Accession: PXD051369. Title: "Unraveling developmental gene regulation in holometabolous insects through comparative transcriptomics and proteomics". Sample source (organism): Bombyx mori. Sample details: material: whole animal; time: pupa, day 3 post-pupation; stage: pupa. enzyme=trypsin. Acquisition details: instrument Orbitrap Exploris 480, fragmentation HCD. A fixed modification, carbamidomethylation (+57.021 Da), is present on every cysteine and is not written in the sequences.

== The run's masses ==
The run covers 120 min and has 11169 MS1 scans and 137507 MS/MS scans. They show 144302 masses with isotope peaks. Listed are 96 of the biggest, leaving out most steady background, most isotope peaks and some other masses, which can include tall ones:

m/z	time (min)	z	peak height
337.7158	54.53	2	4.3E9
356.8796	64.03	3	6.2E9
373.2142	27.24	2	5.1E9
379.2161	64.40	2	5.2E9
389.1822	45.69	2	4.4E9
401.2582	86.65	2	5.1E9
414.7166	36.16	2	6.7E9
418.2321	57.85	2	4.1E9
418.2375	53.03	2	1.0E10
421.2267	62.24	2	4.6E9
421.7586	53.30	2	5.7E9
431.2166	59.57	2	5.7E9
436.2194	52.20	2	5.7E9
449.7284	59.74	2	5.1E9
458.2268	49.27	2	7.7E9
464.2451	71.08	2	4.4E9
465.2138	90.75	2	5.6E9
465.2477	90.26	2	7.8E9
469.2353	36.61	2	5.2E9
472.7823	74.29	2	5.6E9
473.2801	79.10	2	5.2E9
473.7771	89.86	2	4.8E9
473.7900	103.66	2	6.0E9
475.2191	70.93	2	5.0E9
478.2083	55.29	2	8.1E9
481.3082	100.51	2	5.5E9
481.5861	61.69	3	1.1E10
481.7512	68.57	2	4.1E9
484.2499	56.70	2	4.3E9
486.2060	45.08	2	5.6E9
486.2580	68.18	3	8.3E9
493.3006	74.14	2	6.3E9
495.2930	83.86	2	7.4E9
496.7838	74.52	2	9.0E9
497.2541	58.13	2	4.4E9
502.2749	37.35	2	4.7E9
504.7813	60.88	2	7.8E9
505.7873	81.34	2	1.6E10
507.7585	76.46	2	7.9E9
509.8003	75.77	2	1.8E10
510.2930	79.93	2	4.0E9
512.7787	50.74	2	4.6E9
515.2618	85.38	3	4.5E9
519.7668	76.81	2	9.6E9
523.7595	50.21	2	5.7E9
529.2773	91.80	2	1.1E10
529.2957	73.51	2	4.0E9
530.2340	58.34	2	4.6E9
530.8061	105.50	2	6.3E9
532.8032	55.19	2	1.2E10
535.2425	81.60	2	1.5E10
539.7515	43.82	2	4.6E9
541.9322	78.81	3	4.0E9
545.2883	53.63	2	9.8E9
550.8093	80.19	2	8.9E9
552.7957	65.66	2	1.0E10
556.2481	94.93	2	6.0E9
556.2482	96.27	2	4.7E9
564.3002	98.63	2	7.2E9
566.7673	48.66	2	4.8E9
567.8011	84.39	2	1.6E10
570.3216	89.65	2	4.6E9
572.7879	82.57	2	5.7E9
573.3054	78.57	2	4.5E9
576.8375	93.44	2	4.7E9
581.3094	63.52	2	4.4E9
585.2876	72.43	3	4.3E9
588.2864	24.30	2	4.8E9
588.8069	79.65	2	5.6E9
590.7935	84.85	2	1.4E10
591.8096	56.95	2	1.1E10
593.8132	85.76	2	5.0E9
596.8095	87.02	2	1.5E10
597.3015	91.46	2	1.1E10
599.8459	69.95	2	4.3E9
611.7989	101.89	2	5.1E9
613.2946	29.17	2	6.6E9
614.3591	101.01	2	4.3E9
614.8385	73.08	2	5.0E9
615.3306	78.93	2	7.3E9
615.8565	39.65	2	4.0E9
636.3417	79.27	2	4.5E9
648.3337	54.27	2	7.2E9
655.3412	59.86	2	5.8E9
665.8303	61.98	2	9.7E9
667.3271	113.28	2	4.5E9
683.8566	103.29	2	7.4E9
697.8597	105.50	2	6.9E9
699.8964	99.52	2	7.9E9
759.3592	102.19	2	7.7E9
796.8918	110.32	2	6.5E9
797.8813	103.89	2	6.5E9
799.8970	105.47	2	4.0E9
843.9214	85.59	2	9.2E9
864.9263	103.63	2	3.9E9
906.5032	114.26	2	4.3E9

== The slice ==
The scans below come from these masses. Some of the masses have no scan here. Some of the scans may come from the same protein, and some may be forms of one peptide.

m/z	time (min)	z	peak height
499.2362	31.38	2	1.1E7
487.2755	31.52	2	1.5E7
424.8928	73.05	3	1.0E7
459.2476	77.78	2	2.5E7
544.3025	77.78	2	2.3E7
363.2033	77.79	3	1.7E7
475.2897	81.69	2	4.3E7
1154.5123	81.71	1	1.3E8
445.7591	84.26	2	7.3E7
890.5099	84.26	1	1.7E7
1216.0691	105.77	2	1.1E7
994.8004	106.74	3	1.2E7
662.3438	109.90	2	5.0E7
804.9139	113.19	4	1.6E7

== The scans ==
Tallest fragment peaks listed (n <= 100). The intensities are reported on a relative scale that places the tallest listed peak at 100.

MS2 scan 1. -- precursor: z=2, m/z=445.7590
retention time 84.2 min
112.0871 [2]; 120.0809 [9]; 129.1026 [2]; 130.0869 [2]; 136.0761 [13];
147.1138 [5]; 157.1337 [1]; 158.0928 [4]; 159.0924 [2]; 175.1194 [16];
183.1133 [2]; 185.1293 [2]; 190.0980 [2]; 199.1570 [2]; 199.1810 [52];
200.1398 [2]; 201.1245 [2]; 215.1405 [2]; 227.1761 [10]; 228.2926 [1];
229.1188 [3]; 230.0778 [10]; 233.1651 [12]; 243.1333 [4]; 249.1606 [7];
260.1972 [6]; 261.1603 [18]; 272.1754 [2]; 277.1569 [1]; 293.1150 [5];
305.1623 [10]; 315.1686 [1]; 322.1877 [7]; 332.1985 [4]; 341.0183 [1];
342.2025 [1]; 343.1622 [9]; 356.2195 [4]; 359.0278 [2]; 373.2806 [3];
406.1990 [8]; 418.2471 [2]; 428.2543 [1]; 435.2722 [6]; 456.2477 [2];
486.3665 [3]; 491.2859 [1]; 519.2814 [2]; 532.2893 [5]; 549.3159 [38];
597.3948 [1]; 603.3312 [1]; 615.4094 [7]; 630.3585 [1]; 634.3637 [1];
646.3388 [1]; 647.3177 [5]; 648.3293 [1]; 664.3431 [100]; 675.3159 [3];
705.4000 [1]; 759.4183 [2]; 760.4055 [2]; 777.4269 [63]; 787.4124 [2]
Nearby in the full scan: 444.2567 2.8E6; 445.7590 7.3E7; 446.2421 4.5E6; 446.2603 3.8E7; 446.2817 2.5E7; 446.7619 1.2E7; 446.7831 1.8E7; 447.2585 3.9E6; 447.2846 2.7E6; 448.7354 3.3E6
Annotated peaks:
y1+ 175.1194
y2+ 322.1877
y3+ 435.2722
y4+ 549.3159
y5+ 664.3431
y6+ 777.4269
b2+ 227.1761
b3+ 342.2025
b4+ 456.2477
y1-NH3+ 158.0928
y2-NH3+ 305.1623
y3-NH3+ 418.2471
y4-NH3+ 532.2893
y5-H2O+ 646.3388
y5-NH3+ 647.3177
y6-H2O+ 759.4183
y6-NH3+ 760.4055
a2+ 199.1810
a4+ 428.2543
internal LD-CO 201.1245
internal LD 229.1188
internal DN 230.0778
internal IF-CO 233.1651
internal IF 261.1603
internal LDN 343.1622
immonium R-NH3 112.0871
immonium F 120.0809
Top hit: ILDNIFR
Conf.: 0.99

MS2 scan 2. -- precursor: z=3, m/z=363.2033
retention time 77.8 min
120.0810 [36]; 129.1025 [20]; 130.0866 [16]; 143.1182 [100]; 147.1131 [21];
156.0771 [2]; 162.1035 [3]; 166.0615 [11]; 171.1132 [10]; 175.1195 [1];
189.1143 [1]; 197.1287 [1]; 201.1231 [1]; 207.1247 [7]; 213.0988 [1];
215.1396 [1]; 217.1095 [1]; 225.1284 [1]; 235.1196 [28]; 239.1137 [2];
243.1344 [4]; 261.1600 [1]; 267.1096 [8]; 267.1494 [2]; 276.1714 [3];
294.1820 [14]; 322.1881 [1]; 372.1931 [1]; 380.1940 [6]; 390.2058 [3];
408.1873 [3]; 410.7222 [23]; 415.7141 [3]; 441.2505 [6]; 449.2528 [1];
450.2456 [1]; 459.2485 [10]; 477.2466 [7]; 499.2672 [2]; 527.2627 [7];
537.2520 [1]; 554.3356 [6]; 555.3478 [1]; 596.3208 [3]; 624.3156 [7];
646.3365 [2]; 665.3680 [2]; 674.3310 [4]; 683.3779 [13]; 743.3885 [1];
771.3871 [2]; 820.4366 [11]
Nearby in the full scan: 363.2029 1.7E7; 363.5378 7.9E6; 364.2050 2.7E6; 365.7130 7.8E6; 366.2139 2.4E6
Annotated peaks:
y1+ 147.1131
y2+ 294.1820
y3+ 441.2505
y4+ 554.3356
y5+ 683.3779
y6+ 820.4366
y6++ 410.7222
y7++ 459.2485
b2+ 171.1132
y1-H2O+ 129.1025
y1-NH3+ 130.0866
y2-H2O+ 276.1714
y5-H2O+ 665.3680
y7-H2O++ 450.2456
a2+ 143.1182
internal PH-CO 207.1247
internal EL-CO 215.1396
internal PH 235.1196
internal HE-CO 239.1137
internal EL 243.1344
internal LF 261.1600
internal HE 267.1096
internal ELF-H2O 372.1931
internal HEL 380.1940
internal ELF 390.2058
internal LPHE 477.2466
internal HELF 527.2627
internal PHELF 624.3156
internal PHELFF 771.3871
immonium F 120.0810
Top hit: GLPHELFFK
Conf.: 0.99

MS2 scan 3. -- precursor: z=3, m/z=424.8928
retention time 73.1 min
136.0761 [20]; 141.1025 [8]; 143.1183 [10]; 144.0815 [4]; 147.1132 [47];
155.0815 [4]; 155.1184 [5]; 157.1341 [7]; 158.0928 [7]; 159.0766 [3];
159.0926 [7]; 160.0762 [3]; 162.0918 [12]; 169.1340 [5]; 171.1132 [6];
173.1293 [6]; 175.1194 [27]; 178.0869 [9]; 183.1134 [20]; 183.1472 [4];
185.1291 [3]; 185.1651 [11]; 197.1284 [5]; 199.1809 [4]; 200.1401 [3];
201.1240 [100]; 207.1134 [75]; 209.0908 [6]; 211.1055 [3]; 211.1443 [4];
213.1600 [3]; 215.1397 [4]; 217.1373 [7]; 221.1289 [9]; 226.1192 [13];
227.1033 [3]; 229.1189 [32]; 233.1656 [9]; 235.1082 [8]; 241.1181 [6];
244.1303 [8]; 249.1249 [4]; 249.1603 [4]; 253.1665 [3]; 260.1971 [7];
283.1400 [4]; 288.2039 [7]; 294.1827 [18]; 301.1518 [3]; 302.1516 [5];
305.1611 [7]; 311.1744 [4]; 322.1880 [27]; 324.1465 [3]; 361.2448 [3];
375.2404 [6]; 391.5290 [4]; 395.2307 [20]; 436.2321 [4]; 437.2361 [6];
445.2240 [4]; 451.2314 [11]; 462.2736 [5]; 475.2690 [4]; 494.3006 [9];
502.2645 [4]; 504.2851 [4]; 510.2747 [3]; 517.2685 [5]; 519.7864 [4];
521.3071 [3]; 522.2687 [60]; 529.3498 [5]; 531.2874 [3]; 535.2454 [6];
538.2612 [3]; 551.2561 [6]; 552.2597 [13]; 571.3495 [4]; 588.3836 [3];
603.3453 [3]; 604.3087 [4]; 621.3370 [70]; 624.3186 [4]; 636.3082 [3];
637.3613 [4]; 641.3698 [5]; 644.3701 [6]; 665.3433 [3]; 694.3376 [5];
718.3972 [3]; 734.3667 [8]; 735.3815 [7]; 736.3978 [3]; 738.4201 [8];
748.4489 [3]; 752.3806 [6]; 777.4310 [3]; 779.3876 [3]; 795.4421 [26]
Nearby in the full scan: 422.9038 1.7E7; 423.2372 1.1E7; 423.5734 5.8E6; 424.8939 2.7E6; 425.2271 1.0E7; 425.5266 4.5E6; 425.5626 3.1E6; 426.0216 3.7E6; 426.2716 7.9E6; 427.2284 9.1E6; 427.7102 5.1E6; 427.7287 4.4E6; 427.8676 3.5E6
Annotated peaks:
y1+ 147.1132
y2+ 294.1827
y3+ 395.2307
y4+ 494.3006
y5+ 641.3698
y6+ 738.4201
y7+ 795.4421
y8++ 462.2736
y9++ 519.7864
b2+ 235.1082
y7-H2O+ 777.4310
a2+ 207.1134
internal DKG 301.1518
internal GPF 302.1516
Top hit: SFDKGPFVTFK
Conf.: 0.99

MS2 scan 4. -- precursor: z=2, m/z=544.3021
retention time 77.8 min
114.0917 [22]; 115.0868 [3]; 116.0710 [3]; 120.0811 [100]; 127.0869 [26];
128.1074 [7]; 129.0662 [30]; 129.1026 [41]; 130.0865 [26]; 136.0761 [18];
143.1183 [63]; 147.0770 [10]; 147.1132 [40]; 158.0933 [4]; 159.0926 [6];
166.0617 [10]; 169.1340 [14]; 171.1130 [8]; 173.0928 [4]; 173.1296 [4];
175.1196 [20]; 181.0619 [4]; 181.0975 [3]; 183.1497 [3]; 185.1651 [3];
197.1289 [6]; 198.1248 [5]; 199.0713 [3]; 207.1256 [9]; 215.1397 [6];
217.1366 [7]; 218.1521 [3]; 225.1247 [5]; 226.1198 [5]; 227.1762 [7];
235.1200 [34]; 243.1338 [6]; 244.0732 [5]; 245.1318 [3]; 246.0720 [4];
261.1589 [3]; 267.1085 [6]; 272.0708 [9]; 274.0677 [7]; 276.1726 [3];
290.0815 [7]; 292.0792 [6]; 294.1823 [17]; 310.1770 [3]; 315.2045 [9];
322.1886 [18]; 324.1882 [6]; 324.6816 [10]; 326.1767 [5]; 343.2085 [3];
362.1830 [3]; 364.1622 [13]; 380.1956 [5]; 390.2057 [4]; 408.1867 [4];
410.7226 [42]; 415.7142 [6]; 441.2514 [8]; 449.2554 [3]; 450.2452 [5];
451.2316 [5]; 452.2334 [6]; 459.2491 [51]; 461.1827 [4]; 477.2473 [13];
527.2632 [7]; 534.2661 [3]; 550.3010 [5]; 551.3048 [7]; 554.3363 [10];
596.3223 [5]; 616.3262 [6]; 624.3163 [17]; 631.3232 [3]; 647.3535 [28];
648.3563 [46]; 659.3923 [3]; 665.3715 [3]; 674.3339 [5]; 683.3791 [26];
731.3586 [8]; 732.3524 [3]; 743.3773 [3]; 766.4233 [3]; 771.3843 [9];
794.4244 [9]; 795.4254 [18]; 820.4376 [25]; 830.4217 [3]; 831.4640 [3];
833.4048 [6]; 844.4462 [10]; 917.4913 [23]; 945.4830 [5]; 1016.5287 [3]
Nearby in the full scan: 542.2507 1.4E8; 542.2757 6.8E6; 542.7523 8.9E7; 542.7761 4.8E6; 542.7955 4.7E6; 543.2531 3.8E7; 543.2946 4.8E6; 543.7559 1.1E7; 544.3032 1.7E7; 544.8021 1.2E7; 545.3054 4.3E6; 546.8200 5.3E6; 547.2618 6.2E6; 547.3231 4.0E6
The same neutral mass as scan 2, at another charge and at about the same time. The peaks in common include scan 2's y1+, y2+, y3+, y4+, y5+, y6+, y6++ and y7++.
Annotated peaks:
y1+ 147.1132
y2+ 294.1823
y3+ 441.2514
y4+ 554.3363
y5+ 683.3791
y6+ 820.4376
y6++ 410.7226
y7+ 917.4913
y7++ 459.2491
b2+ 171.1130
b5+ 534.2661
b6+ 647.3535
b7+ 794.4244
y1-H2O+ 129.1026
y1-NH3+ 130.0865
y2-H2O+ 276.1726
y5-H2O+ 665.3715
y7-H2O++ 450.2452
a2+ 143.1183
a7+ 766.4233
internal PH-CO 207.1256
internal EL-CO 215.1397
internal EL-H2O 225.1247
internal PH 235.1200
internal EL 243.1338
internal LF 261.1589
internal HE 267.1085
internal HEL-H2O 362.1830
internal PHE 364.1622
internal HEL 380.1956
internal ELF 390.2057
internal LPHE 477.2473
internal HELF 527.2632
internal PHELF 624.3163
internal PHELFF 771.3843
immonium F 120.0811
Top hit: GLPHELFFK
Conf.: 0.99

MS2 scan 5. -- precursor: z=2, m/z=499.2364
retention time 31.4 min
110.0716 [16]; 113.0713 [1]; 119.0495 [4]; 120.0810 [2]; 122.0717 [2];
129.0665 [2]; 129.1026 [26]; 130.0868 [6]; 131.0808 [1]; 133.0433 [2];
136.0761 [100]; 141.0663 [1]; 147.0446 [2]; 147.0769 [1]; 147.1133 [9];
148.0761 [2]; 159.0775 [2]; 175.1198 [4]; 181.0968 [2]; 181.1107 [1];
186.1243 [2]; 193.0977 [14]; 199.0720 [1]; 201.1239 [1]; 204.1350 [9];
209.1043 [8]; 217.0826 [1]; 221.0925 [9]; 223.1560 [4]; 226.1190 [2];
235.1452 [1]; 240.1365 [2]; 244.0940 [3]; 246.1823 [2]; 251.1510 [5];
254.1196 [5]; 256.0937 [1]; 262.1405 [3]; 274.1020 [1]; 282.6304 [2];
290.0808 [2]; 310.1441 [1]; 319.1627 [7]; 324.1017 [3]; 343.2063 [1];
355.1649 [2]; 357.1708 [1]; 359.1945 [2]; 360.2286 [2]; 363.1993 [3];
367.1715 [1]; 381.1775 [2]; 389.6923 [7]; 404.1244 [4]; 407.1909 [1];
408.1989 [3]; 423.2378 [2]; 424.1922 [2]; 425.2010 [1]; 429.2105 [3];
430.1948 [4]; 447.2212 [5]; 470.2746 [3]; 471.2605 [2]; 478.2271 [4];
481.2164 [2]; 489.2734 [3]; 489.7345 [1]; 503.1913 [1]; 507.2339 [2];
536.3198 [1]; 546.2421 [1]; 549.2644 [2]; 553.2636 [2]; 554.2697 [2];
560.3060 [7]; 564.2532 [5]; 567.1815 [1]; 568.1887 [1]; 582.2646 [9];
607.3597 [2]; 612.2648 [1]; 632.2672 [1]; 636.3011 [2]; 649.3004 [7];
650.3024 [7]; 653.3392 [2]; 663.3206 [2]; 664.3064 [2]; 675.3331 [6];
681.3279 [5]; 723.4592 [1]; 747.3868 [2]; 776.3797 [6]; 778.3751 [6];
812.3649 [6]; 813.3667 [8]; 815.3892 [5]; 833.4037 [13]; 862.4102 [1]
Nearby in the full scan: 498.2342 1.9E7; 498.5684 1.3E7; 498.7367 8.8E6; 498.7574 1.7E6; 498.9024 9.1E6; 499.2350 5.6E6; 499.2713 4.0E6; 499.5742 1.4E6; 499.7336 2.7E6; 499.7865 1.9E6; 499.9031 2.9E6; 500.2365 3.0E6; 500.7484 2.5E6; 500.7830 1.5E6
Annotated peaks:
y1+ 147.1133
y2+ 204.1350
y3+ 319.1627
y4+ 447.2212
y5+ 560.3060
y6+ 675.3331
y7+ 776.3797
y8+ 833.4037
b2+ 221.0925
y1-H2O+ 129.1026
y1-NH3+ 130.0868
y2-H2O+ 186.1243
y4-H2O+ 429.2105
y4-NH3+ 430.1948
y8-H2O+ 815.3892
y8-H2O++ 408.1989
a2+ 193.0977
precursor-H2O++ 489.7345
internal GT-CO 131.0808
internal GT-H2O 141.0663
internal GT 159.0775
internal TD-H2O 199.0720
internal TD 217.0826
internal QD 244.0940
internal GTD-H2O 256.0937
internal GTD 274.1020
immonium Y 136.0761
Top hit: YGTDIQDGK picked at isotope +1
Conf.: 0.99

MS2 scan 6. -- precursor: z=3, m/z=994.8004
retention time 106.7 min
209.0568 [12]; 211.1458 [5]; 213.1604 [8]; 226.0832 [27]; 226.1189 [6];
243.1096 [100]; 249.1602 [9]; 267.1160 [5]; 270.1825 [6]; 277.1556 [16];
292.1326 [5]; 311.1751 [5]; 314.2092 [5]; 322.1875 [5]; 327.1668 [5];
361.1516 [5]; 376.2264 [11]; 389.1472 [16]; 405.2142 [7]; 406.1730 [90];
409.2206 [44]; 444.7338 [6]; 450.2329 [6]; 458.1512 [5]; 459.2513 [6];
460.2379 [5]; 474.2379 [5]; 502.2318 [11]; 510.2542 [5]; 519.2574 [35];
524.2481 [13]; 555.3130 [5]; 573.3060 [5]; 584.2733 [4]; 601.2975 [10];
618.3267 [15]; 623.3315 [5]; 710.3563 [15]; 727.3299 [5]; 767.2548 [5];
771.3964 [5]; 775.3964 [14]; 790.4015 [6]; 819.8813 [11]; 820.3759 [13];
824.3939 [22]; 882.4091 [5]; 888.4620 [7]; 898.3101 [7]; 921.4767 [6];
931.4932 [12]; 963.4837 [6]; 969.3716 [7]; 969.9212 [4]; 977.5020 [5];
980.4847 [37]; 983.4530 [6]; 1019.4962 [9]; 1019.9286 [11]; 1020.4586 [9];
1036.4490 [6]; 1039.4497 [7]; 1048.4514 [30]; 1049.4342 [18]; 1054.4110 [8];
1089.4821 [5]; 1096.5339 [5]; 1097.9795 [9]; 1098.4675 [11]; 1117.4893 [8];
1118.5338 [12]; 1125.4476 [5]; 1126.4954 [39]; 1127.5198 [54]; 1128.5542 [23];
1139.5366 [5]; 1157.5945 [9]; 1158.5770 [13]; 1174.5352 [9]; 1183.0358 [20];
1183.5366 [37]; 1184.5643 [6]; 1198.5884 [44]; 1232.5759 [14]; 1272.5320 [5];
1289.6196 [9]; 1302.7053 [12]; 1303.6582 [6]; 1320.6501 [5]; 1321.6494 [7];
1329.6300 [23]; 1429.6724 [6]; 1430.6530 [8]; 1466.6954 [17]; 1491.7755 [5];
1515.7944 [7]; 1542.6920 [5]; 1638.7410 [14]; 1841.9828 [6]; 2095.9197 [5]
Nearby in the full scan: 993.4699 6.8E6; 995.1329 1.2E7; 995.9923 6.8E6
Annotated peaks:
y2+ 322.1875
y3+ 409.2206
y4+ 524.2481
y6+ 710.3563
y7+ 824.3939
y9+ 980.4847
y11+ 1198.5884
y12+ 1329.6300
y13+ 1466.6954
y15+ 1638.7410
y15++ 819.8813
y23++ 1183.0358
y24++ 1232.5759
b2+ 243.1096
b3+ 406.1730
b4+ 519.2574
b5+ 618.3267
y23-NH3++ 1174.5352
b2-NH3+ 226.0832
b3-NH3+ 389.1472
b4-NH3+ 502.2318
b5-NH3+ 601.2975
internal LV 213.1604
internal YL-CO 249.1602
internal YL 277.1556
internal QY 292.1326
internal YLV 376.2264
internal QYL 405.2142
y15++ 13C 820.3759
y23++ 13C 1183.5366
Top hit: NQYLVSGVGTNPNGDHMAFGVNSVDSFR
Conf.: 0.75
Other possibilities: none of these (confidence 0.25)

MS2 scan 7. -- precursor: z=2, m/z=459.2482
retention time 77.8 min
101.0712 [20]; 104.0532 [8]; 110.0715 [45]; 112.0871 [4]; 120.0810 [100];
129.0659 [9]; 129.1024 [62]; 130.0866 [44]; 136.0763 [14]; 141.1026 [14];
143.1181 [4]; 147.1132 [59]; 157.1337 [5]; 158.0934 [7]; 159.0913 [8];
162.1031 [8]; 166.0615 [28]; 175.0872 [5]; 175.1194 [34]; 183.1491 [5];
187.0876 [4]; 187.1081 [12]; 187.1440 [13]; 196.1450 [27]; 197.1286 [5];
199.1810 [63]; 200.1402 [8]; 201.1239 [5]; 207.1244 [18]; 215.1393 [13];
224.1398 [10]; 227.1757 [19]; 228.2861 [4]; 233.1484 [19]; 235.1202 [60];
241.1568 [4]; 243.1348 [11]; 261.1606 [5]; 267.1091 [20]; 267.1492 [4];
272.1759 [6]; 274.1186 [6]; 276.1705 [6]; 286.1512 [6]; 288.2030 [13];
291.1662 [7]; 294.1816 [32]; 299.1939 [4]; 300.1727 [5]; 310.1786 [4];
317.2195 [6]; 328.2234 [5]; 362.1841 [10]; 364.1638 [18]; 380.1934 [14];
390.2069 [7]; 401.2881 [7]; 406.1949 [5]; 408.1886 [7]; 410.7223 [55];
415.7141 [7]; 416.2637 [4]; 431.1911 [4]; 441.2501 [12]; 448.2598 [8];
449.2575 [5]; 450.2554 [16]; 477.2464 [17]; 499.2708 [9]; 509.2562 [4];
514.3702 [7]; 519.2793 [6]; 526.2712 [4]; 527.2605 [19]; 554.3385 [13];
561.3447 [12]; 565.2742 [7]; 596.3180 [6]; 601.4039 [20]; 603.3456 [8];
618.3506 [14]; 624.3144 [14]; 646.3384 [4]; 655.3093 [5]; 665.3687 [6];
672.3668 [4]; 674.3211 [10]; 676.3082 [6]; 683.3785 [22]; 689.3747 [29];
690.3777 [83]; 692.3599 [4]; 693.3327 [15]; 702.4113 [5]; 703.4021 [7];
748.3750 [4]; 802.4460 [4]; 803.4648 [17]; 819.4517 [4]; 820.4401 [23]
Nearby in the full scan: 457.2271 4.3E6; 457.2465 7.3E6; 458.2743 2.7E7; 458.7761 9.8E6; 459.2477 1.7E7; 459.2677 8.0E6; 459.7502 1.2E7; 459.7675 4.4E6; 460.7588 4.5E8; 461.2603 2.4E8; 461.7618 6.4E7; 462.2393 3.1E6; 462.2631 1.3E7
Compared with scan 2, the neutral mass is about 170.11 Da lighter. The two peak together, so the shorter may have broken off the longer in the ion source. The peaks in common include scan 2's y1+, y2+, y3+, y4+, y5+, y6+ and y6++.
Annotated peaks:
y1+ 147.1132
y2+ 294.1816
y3+ 441.2501
y4+ 554.3385
y5+ 683.3785
y6+ 820.4401
y6++ 410.7223
b2+ 235.1202
b3+ 364.1638
b4+ 477.2464
b5+ 624.3144
y1-H2O+ 129.1024
y1-NH3+ 130.0866
y2-H2O+ 276.1705
y5-H2O+ 665.3687
a2+ 207.1244
a5+ 596.3180
internal HEL-H2O 362.1841
internal HEL 380.1934
internal HELF 527.2605
immonium H 110.0715
immonium F 120.0810
Top hit: PHELFFK
Conf.: 0.99

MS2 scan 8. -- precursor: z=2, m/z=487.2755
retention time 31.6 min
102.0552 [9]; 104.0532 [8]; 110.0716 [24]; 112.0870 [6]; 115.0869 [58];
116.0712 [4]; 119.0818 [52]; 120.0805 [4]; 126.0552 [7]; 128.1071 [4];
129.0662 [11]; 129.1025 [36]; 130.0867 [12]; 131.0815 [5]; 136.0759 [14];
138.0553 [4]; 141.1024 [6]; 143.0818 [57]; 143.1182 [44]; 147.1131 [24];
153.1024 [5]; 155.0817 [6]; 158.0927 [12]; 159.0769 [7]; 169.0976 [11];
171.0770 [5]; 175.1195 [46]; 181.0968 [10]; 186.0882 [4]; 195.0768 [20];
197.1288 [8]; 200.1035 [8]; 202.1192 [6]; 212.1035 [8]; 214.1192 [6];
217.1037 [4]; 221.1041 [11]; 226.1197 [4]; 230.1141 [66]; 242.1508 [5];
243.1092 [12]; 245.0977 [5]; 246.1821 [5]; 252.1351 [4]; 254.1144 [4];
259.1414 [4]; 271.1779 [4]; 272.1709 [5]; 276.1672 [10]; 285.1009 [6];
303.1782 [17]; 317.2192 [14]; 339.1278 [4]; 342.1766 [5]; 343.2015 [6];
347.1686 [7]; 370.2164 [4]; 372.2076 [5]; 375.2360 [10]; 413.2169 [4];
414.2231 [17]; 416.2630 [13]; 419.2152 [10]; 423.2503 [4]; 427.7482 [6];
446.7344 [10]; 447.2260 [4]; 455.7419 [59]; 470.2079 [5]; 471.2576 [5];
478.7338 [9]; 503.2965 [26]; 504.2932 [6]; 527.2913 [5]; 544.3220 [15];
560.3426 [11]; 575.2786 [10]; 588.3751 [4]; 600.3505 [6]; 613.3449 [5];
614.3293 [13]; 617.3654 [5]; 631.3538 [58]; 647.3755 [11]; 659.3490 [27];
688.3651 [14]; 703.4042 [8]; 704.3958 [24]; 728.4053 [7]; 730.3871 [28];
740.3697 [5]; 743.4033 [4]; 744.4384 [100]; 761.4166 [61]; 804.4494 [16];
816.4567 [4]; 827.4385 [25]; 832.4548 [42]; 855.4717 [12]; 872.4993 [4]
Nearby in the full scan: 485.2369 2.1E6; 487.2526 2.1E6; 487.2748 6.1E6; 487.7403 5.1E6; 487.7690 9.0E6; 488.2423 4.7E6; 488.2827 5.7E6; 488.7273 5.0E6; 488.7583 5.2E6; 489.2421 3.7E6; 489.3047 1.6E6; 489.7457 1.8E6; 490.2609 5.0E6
Annotated peaks:
y1+ 175.1195
y2+ 276.1672
y3+ 375.2360
y4+ 503.2965
y5+ 631.3538
y6+ 744.4384
y7+ 872.4993
b2+ 230.1141
b3+ 343.2015
b4+ 471.2576
y1-NH3+ 158.0927
y2-NH3+ 259.1414
y5-H2O+ 613.3449
y5-NH3+ 614.3293
y7-NH3+ 855.4717
y7-H2O++ 427.7482
b2-H2O+ 212.1035
a2+ 202.1192
immonium R-NH3 112.0870
Top hit: TQIQQVTR
Conf.: 0.99
Probable co-eluting peptide: M[+15.9949]PADQLGAR [z=2] - b2+ 245.0977, y3+ 303.1782, y4+ 416.2630, y5+ 544.3220, y6+ 659.3490, y7+ 730.3871, y8+ 827.4385

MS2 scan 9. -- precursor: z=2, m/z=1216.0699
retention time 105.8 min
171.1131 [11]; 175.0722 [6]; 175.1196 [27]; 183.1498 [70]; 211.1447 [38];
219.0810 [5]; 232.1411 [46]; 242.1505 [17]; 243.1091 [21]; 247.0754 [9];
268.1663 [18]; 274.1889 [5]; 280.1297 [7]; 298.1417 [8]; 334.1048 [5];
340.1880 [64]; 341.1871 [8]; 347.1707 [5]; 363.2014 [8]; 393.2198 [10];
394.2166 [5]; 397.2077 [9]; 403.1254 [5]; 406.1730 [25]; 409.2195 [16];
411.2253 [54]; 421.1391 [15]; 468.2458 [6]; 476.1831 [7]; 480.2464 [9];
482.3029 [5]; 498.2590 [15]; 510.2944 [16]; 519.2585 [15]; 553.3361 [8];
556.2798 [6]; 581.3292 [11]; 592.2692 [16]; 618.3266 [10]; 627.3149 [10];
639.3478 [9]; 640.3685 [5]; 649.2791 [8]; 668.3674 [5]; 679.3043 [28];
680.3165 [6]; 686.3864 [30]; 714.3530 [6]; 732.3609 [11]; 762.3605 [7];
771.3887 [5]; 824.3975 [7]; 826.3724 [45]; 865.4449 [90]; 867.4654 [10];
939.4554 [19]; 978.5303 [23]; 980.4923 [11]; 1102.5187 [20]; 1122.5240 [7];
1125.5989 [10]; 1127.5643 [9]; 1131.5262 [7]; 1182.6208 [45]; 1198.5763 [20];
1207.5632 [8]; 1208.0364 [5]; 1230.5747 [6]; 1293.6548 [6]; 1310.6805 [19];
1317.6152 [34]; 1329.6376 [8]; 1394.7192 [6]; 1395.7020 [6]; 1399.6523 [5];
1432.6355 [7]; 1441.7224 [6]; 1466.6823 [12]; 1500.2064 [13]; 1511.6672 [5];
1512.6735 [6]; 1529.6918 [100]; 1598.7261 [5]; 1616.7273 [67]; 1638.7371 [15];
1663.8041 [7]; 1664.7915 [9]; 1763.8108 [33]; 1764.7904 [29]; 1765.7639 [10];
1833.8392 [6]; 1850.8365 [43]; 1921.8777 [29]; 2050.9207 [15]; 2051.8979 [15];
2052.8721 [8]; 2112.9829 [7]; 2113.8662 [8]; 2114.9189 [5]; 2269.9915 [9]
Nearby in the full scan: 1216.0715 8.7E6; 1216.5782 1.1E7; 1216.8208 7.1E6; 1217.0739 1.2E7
Annotated peaks:
y1+ 175.1196
y2+ 232.1411
y3+ 347.1707
y6+ 592.2692
y7+ 679.3043
y8+ 826.3724
y9+ 939.4554
y10+ 1102.5187
y11+ 1230.5747
y12+ 1317.6152
y13+ 1432.6355
y14+ 1529.6918
y15+ 1616.7273
y16+ 1763.8108
y17+ 1850.8365
y18+ 1921.8777
y19+ 2050.9207
b2+ 171.1131
b3+ 268.1663
b5+ 510.2944
b6+ 581.3292
b7+ 668.3674
b13+ 1329.6376
y14-H2O+ 1511.6672
y14-NH3+ 1512.6735
y15-H2O+ 1598.7261
y21-NH3++ 1122.5240
a5+ 482.3029
a6+ 553.3361
a7+ 640.3685
precursor-NH3++ 1207.5632
internal PIE 340.1880
internal PIEA 411.2253
internal PIEAS 498.2590
Top hit: GIPIEASFSPDSQYIFSGSTDGR
Conf.: 0.90

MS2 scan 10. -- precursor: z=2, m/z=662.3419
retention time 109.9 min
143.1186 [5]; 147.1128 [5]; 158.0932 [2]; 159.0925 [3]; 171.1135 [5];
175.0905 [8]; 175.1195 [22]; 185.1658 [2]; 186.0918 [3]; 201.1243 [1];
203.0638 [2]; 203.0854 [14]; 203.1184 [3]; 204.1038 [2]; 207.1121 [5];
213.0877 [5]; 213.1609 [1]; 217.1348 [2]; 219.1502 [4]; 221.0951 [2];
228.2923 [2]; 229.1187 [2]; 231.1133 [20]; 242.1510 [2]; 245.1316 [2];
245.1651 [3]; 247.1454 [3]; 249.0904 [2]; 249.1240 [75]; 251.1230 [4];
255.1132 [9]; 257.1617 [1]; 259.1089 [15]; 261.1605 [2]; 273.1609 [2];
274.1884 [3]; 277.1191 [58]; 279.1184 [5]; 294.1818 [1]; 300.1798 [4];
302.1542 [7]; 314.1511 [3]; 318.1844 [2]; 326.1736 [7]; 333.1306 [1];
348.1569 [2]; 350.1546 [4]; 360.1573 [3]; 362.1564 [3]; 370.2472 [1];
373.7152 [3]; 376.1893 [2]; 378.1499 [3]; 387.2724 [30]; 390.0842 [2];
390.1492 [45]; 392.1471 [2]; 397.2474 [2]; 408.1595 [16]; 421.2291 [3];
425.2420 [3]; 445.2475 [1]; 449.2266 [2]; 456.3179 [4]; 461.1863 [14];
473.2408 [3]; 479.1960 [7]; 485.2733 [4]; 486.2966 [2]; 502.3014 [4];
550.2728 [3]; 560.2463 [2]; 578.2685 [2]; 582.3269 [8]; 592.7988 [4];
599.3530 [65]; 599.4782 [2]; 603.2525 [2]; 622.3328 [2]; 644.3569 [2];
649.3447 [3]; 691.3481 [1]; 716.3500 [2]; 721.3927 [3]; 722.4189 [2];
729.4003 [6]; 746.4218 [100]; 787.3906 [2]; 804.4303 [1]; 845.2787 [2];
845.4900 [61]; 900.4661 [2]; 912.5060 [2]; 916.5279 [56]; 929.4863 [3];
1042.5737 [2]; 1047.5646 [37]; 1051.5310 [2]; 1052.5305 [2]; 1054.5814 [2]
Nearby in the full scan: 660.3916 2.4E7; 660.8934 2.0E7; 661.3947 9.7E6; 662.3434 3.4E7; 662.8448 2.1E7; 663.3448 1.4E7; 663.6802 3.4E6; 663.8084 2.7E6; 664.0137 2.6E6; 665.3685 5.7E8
Annotated peaks:
y1+ 175.1195
y2+ 274.1884
y3+ 387.2724
y4+ 502.3014
y5+ 599.3530
y5++ 300.1798
y6+ 746.4218
y6++ 373.7152
y7+ 845.4900
y8+ 916.5279
y9+ 1047.5646
b2+ 277.1191
b3+ 408.1595
b4+ 479.1960
b5+ 578.2685
y1-NH3+ 158.0932
y2-NH3+ 257.1617
y3-NH3+ 370.2472
y4-NH3+ 485.2733
y5-NH3+ 582.3269
y6-NH3+ 729.4003
b2-H2O+ 259.1089
b3-H2O+ 390.1492
b4-H2O+ 461.1863
a2+ 249.1240
a5+ 550.2728
internal AV-CO 143.1186
internal AV 171.1135
internal MA-CO 175.0905
internal IV-CO 185.1658
internal DI-CO 201.1243
internal MA 203.0854
internal PD 213.0877
internal IV 213.1609
internal FP-CO 217.1348
internal VF-CO 219.1502
internal DI 229.1187
internal FP 245.1316
internal VF 247.1454
internal FM-CO 251.1230
internal FM 279.1184
internal MAV 302.1542
internal AVF 318.1844
internal PDI 326.1736
internal FMA 350.1546
internal FPD 360.1573
internal PDIV 425.2420
internal FMAV 449.2266
internal FPDI 473.2408
Top hit: EFMAVFPDIVR
Conf.: 0.99

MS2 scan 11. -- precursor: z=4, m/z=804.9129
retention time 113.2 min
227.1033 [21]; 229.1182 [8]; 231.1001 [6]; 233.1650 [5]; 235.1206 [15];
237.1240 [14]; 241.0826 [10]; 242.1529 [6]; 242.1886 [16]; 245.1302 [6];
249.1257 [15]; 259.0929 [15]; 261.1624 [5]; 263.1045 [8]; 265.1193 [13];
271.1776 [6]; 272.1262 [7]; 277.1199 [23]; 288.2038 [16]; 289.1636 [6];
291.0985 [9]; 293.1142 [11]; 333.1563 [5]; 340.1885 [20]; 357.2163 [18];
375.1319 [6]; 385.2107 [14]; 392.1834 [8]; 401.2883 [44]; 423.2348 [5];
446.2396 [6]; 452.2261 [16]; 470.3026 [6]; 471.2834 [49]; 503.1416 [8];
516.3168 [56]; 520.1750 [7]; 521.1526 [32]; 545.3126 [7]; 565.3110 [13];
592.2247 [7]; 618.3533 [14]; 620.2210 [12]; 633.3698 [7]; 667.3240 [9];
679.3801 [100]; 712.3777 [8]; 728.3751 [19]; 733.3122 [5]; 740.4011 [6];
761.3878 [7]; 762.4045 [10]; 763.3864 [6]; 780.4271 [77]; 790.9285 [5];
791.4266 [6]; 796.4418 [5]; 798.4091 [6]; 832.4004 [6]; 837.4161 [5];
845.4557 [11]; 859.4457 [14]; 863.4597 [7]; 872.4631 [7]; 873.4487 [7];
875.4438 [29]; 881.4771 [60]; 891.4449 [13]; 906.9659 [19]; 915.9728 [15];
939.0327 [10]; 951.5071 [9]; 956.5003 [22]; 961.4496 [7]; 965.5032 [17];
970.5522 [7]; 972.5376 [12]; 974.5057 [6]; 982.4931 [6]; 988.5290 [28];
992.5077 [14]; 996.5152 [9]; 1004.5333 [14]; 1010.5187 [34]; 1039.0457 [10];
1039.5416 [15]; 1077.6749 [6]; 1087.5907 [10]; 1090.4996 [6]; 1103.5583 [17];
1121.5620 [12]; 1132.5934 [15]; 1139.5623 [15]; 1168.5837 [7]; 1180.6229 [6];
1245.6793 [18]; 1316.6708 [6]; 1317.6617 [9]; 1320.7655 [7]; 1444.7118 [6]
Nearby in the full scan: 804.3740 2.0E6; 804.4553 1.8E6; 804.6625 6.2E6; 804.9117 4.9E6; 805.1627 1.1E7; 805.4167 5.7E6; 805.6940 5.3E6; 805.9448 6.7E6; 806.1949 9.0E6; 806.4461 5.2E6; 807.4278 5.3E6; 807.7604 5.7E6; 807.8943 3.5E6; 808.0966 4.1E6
Annotated peaks:
y2+ 288.2038
y3+ 401.2883
y4+ 516.3168
y5+ 679.3801
y5++ 340.1885
y6+ 780.4271
y7+ 881.4771
y8+ 1010.5187
y9+ 1139.5623
b2+ 242.1886
b3+ 357.2163
b4+ 470.3026
b5+ 633.3698
b6+ 762.4045
b7+ 891.4449
b8+ 1004.5333
b9+ 1132.5934
b10+ 1245.6793
b12++ 740.4011
b13++ 790.9285
b14++ 872.4631
b15++ 915.9728
b16++ 965.5032
b17++ 1039.0457
b18++ 1103.5583
y2-NH3+ 271.1776
y7-H2O+ 863.4597
y8-H2O+ 992.5077
y9-H2O+ 1121.5620
b7-H2O+ 873.4487
b15-H2O++ 906.9659
b16-H2O++ 956.5003
internal DL 229.1182
internal ET 231.1001
internal PH 235.1206
internal TY-CO 237.1240
internal EE-H2O 241.0826
internal LQ 242.1529
internal FE-CO 249.1257
internal EE 259.0929
internal TY 265.1193
internal FE 277.1199
internal YE 293.1142
internal DLY 392.1834
b13++ 13C 791.4266
b17++ 13C 1039.5416
Top hit: IKDLYEELQLPHTYSVFEETTYDLLR picked at isotope +1
Conf.: 0.99

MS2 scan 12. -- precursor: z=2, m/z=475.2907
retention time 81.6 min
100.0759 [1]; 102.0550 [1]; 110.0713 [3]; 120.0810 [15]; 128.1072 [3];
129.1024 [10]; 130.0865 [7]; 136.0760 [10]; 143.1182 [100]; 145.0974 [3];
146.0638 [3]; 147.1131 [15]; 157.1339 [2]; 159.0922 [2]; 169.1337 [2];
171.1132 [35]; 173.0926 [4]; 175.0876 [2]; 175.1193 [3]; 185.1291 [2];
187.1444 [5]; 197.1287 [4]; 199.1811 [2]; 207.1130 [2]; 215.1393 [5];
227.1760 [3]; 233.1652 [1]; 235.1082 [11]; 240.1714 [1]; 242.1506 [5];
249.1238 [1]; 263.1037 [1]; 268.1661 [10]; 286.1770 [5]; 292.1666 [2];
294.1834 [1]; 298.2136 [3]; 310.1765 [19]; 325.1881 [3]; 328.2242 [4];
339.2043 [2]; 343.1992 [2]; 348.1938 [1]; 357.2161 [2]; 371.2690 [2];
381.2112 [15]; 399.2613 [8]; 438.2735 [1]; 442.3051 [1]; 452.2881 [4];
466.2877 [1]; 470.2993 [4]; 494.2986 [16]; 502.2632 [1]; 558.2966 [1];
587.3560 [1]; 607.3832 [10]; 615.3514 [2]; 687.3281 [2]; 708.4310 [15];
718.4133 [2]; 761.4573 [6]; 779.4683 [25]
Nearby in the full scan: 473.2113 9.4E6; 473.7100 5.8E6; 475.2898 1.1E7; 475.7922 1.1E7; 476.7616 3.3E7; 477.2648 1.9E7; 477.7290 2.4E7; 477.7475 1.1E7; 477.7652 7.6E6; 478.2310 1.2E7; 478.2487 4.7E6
Annotated peaks:
y1+ 147.1131
y2+ 310.1765
y3+ 381.2112
y4+ 494.2986
y5+ 607.3832
y6+ 708.4310
y7+ 779.4683
b2+ 171.1132
b3+ 242.1506
b4+ 343.1992
y1-H2O+ 129.1024
y1-NH3+ 130.0865
y2-H2O+ 292.1666
y7-H2O+ 761.4573
b4-H2O+ 325.1881
b5-H2O+ 438.2735
a2+ 143.1182
precursor-H2O++ 466.2877
internal AT-CO 145.0974
internal LA-CO 157.1339
internal AT 173.0926
internal LA 185.1291
internal TI-CO 187.1444
internal TI-H2O 197.1287
internal IL-CO 199.1811
internal AY-CO 207.1130
internal TI 215.1393
internal IL 227.1760
internal AY 235.1082
internal LAT-H2O 268.1661
internal LAT 286.1770
internal ILA 298.2136
internal TIL 328.2242
internal LAY 348.1938
internal LATI 399.2613
immonium Y 136.0760
Top hit: GLATILAYK
Conf.: 0.99

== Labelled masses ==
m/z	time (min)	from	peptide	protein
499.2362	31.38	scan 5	YGTDIQDGK picked at isotope +1	BmFPS
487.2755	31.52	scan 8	TQIQQVTR	BmFPS
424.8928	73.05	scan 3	SFDKGPFVTFK	WD40 protein (Q2F5U4)
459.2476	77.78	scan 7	PHELFFK	BmFPS
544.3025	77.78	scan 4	GLPHELFFK	BmFPS
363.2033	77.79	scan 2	GLPHELFFK	BmFPS
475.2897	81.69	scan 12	GLATILAYK	BmFPS
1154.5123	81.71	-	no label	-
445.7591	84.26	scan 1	ILDNIFR	BmFPS
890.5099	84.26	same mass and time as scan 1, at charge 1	ILDNIFR	BmFPS
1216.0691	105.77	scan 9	GIPIEASFSPDSQYIFSGSTDGR	WD40 protein (Q2F5U4)
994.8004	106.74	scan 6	NQYLVSGVGTNPNGDHMAFGVNSVDSFR (uncertain)	-
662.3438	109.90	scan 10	EFMAVFPDIVR	BmFPS
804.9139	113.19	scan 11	IKDLYEELQLPHTYSVFEETTYDLLR picked at isotope +1	BmFPS

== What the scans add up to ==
- Scans 1, 2, 4, 5, 7, 8, 10, 11 and 12: 8 peptides of Farnesyl pyrophosphate synthase (BmFPS, Q95P28). These scans cover residues 91-101, 135-143, 332-340 and 375-424 of its 427 residues.
- Scans 3 and 9: 2 peptides of WD40 protein (692918, Q2F5U4). These scans cover residues 179-189 and 241-263 of its 315 residues.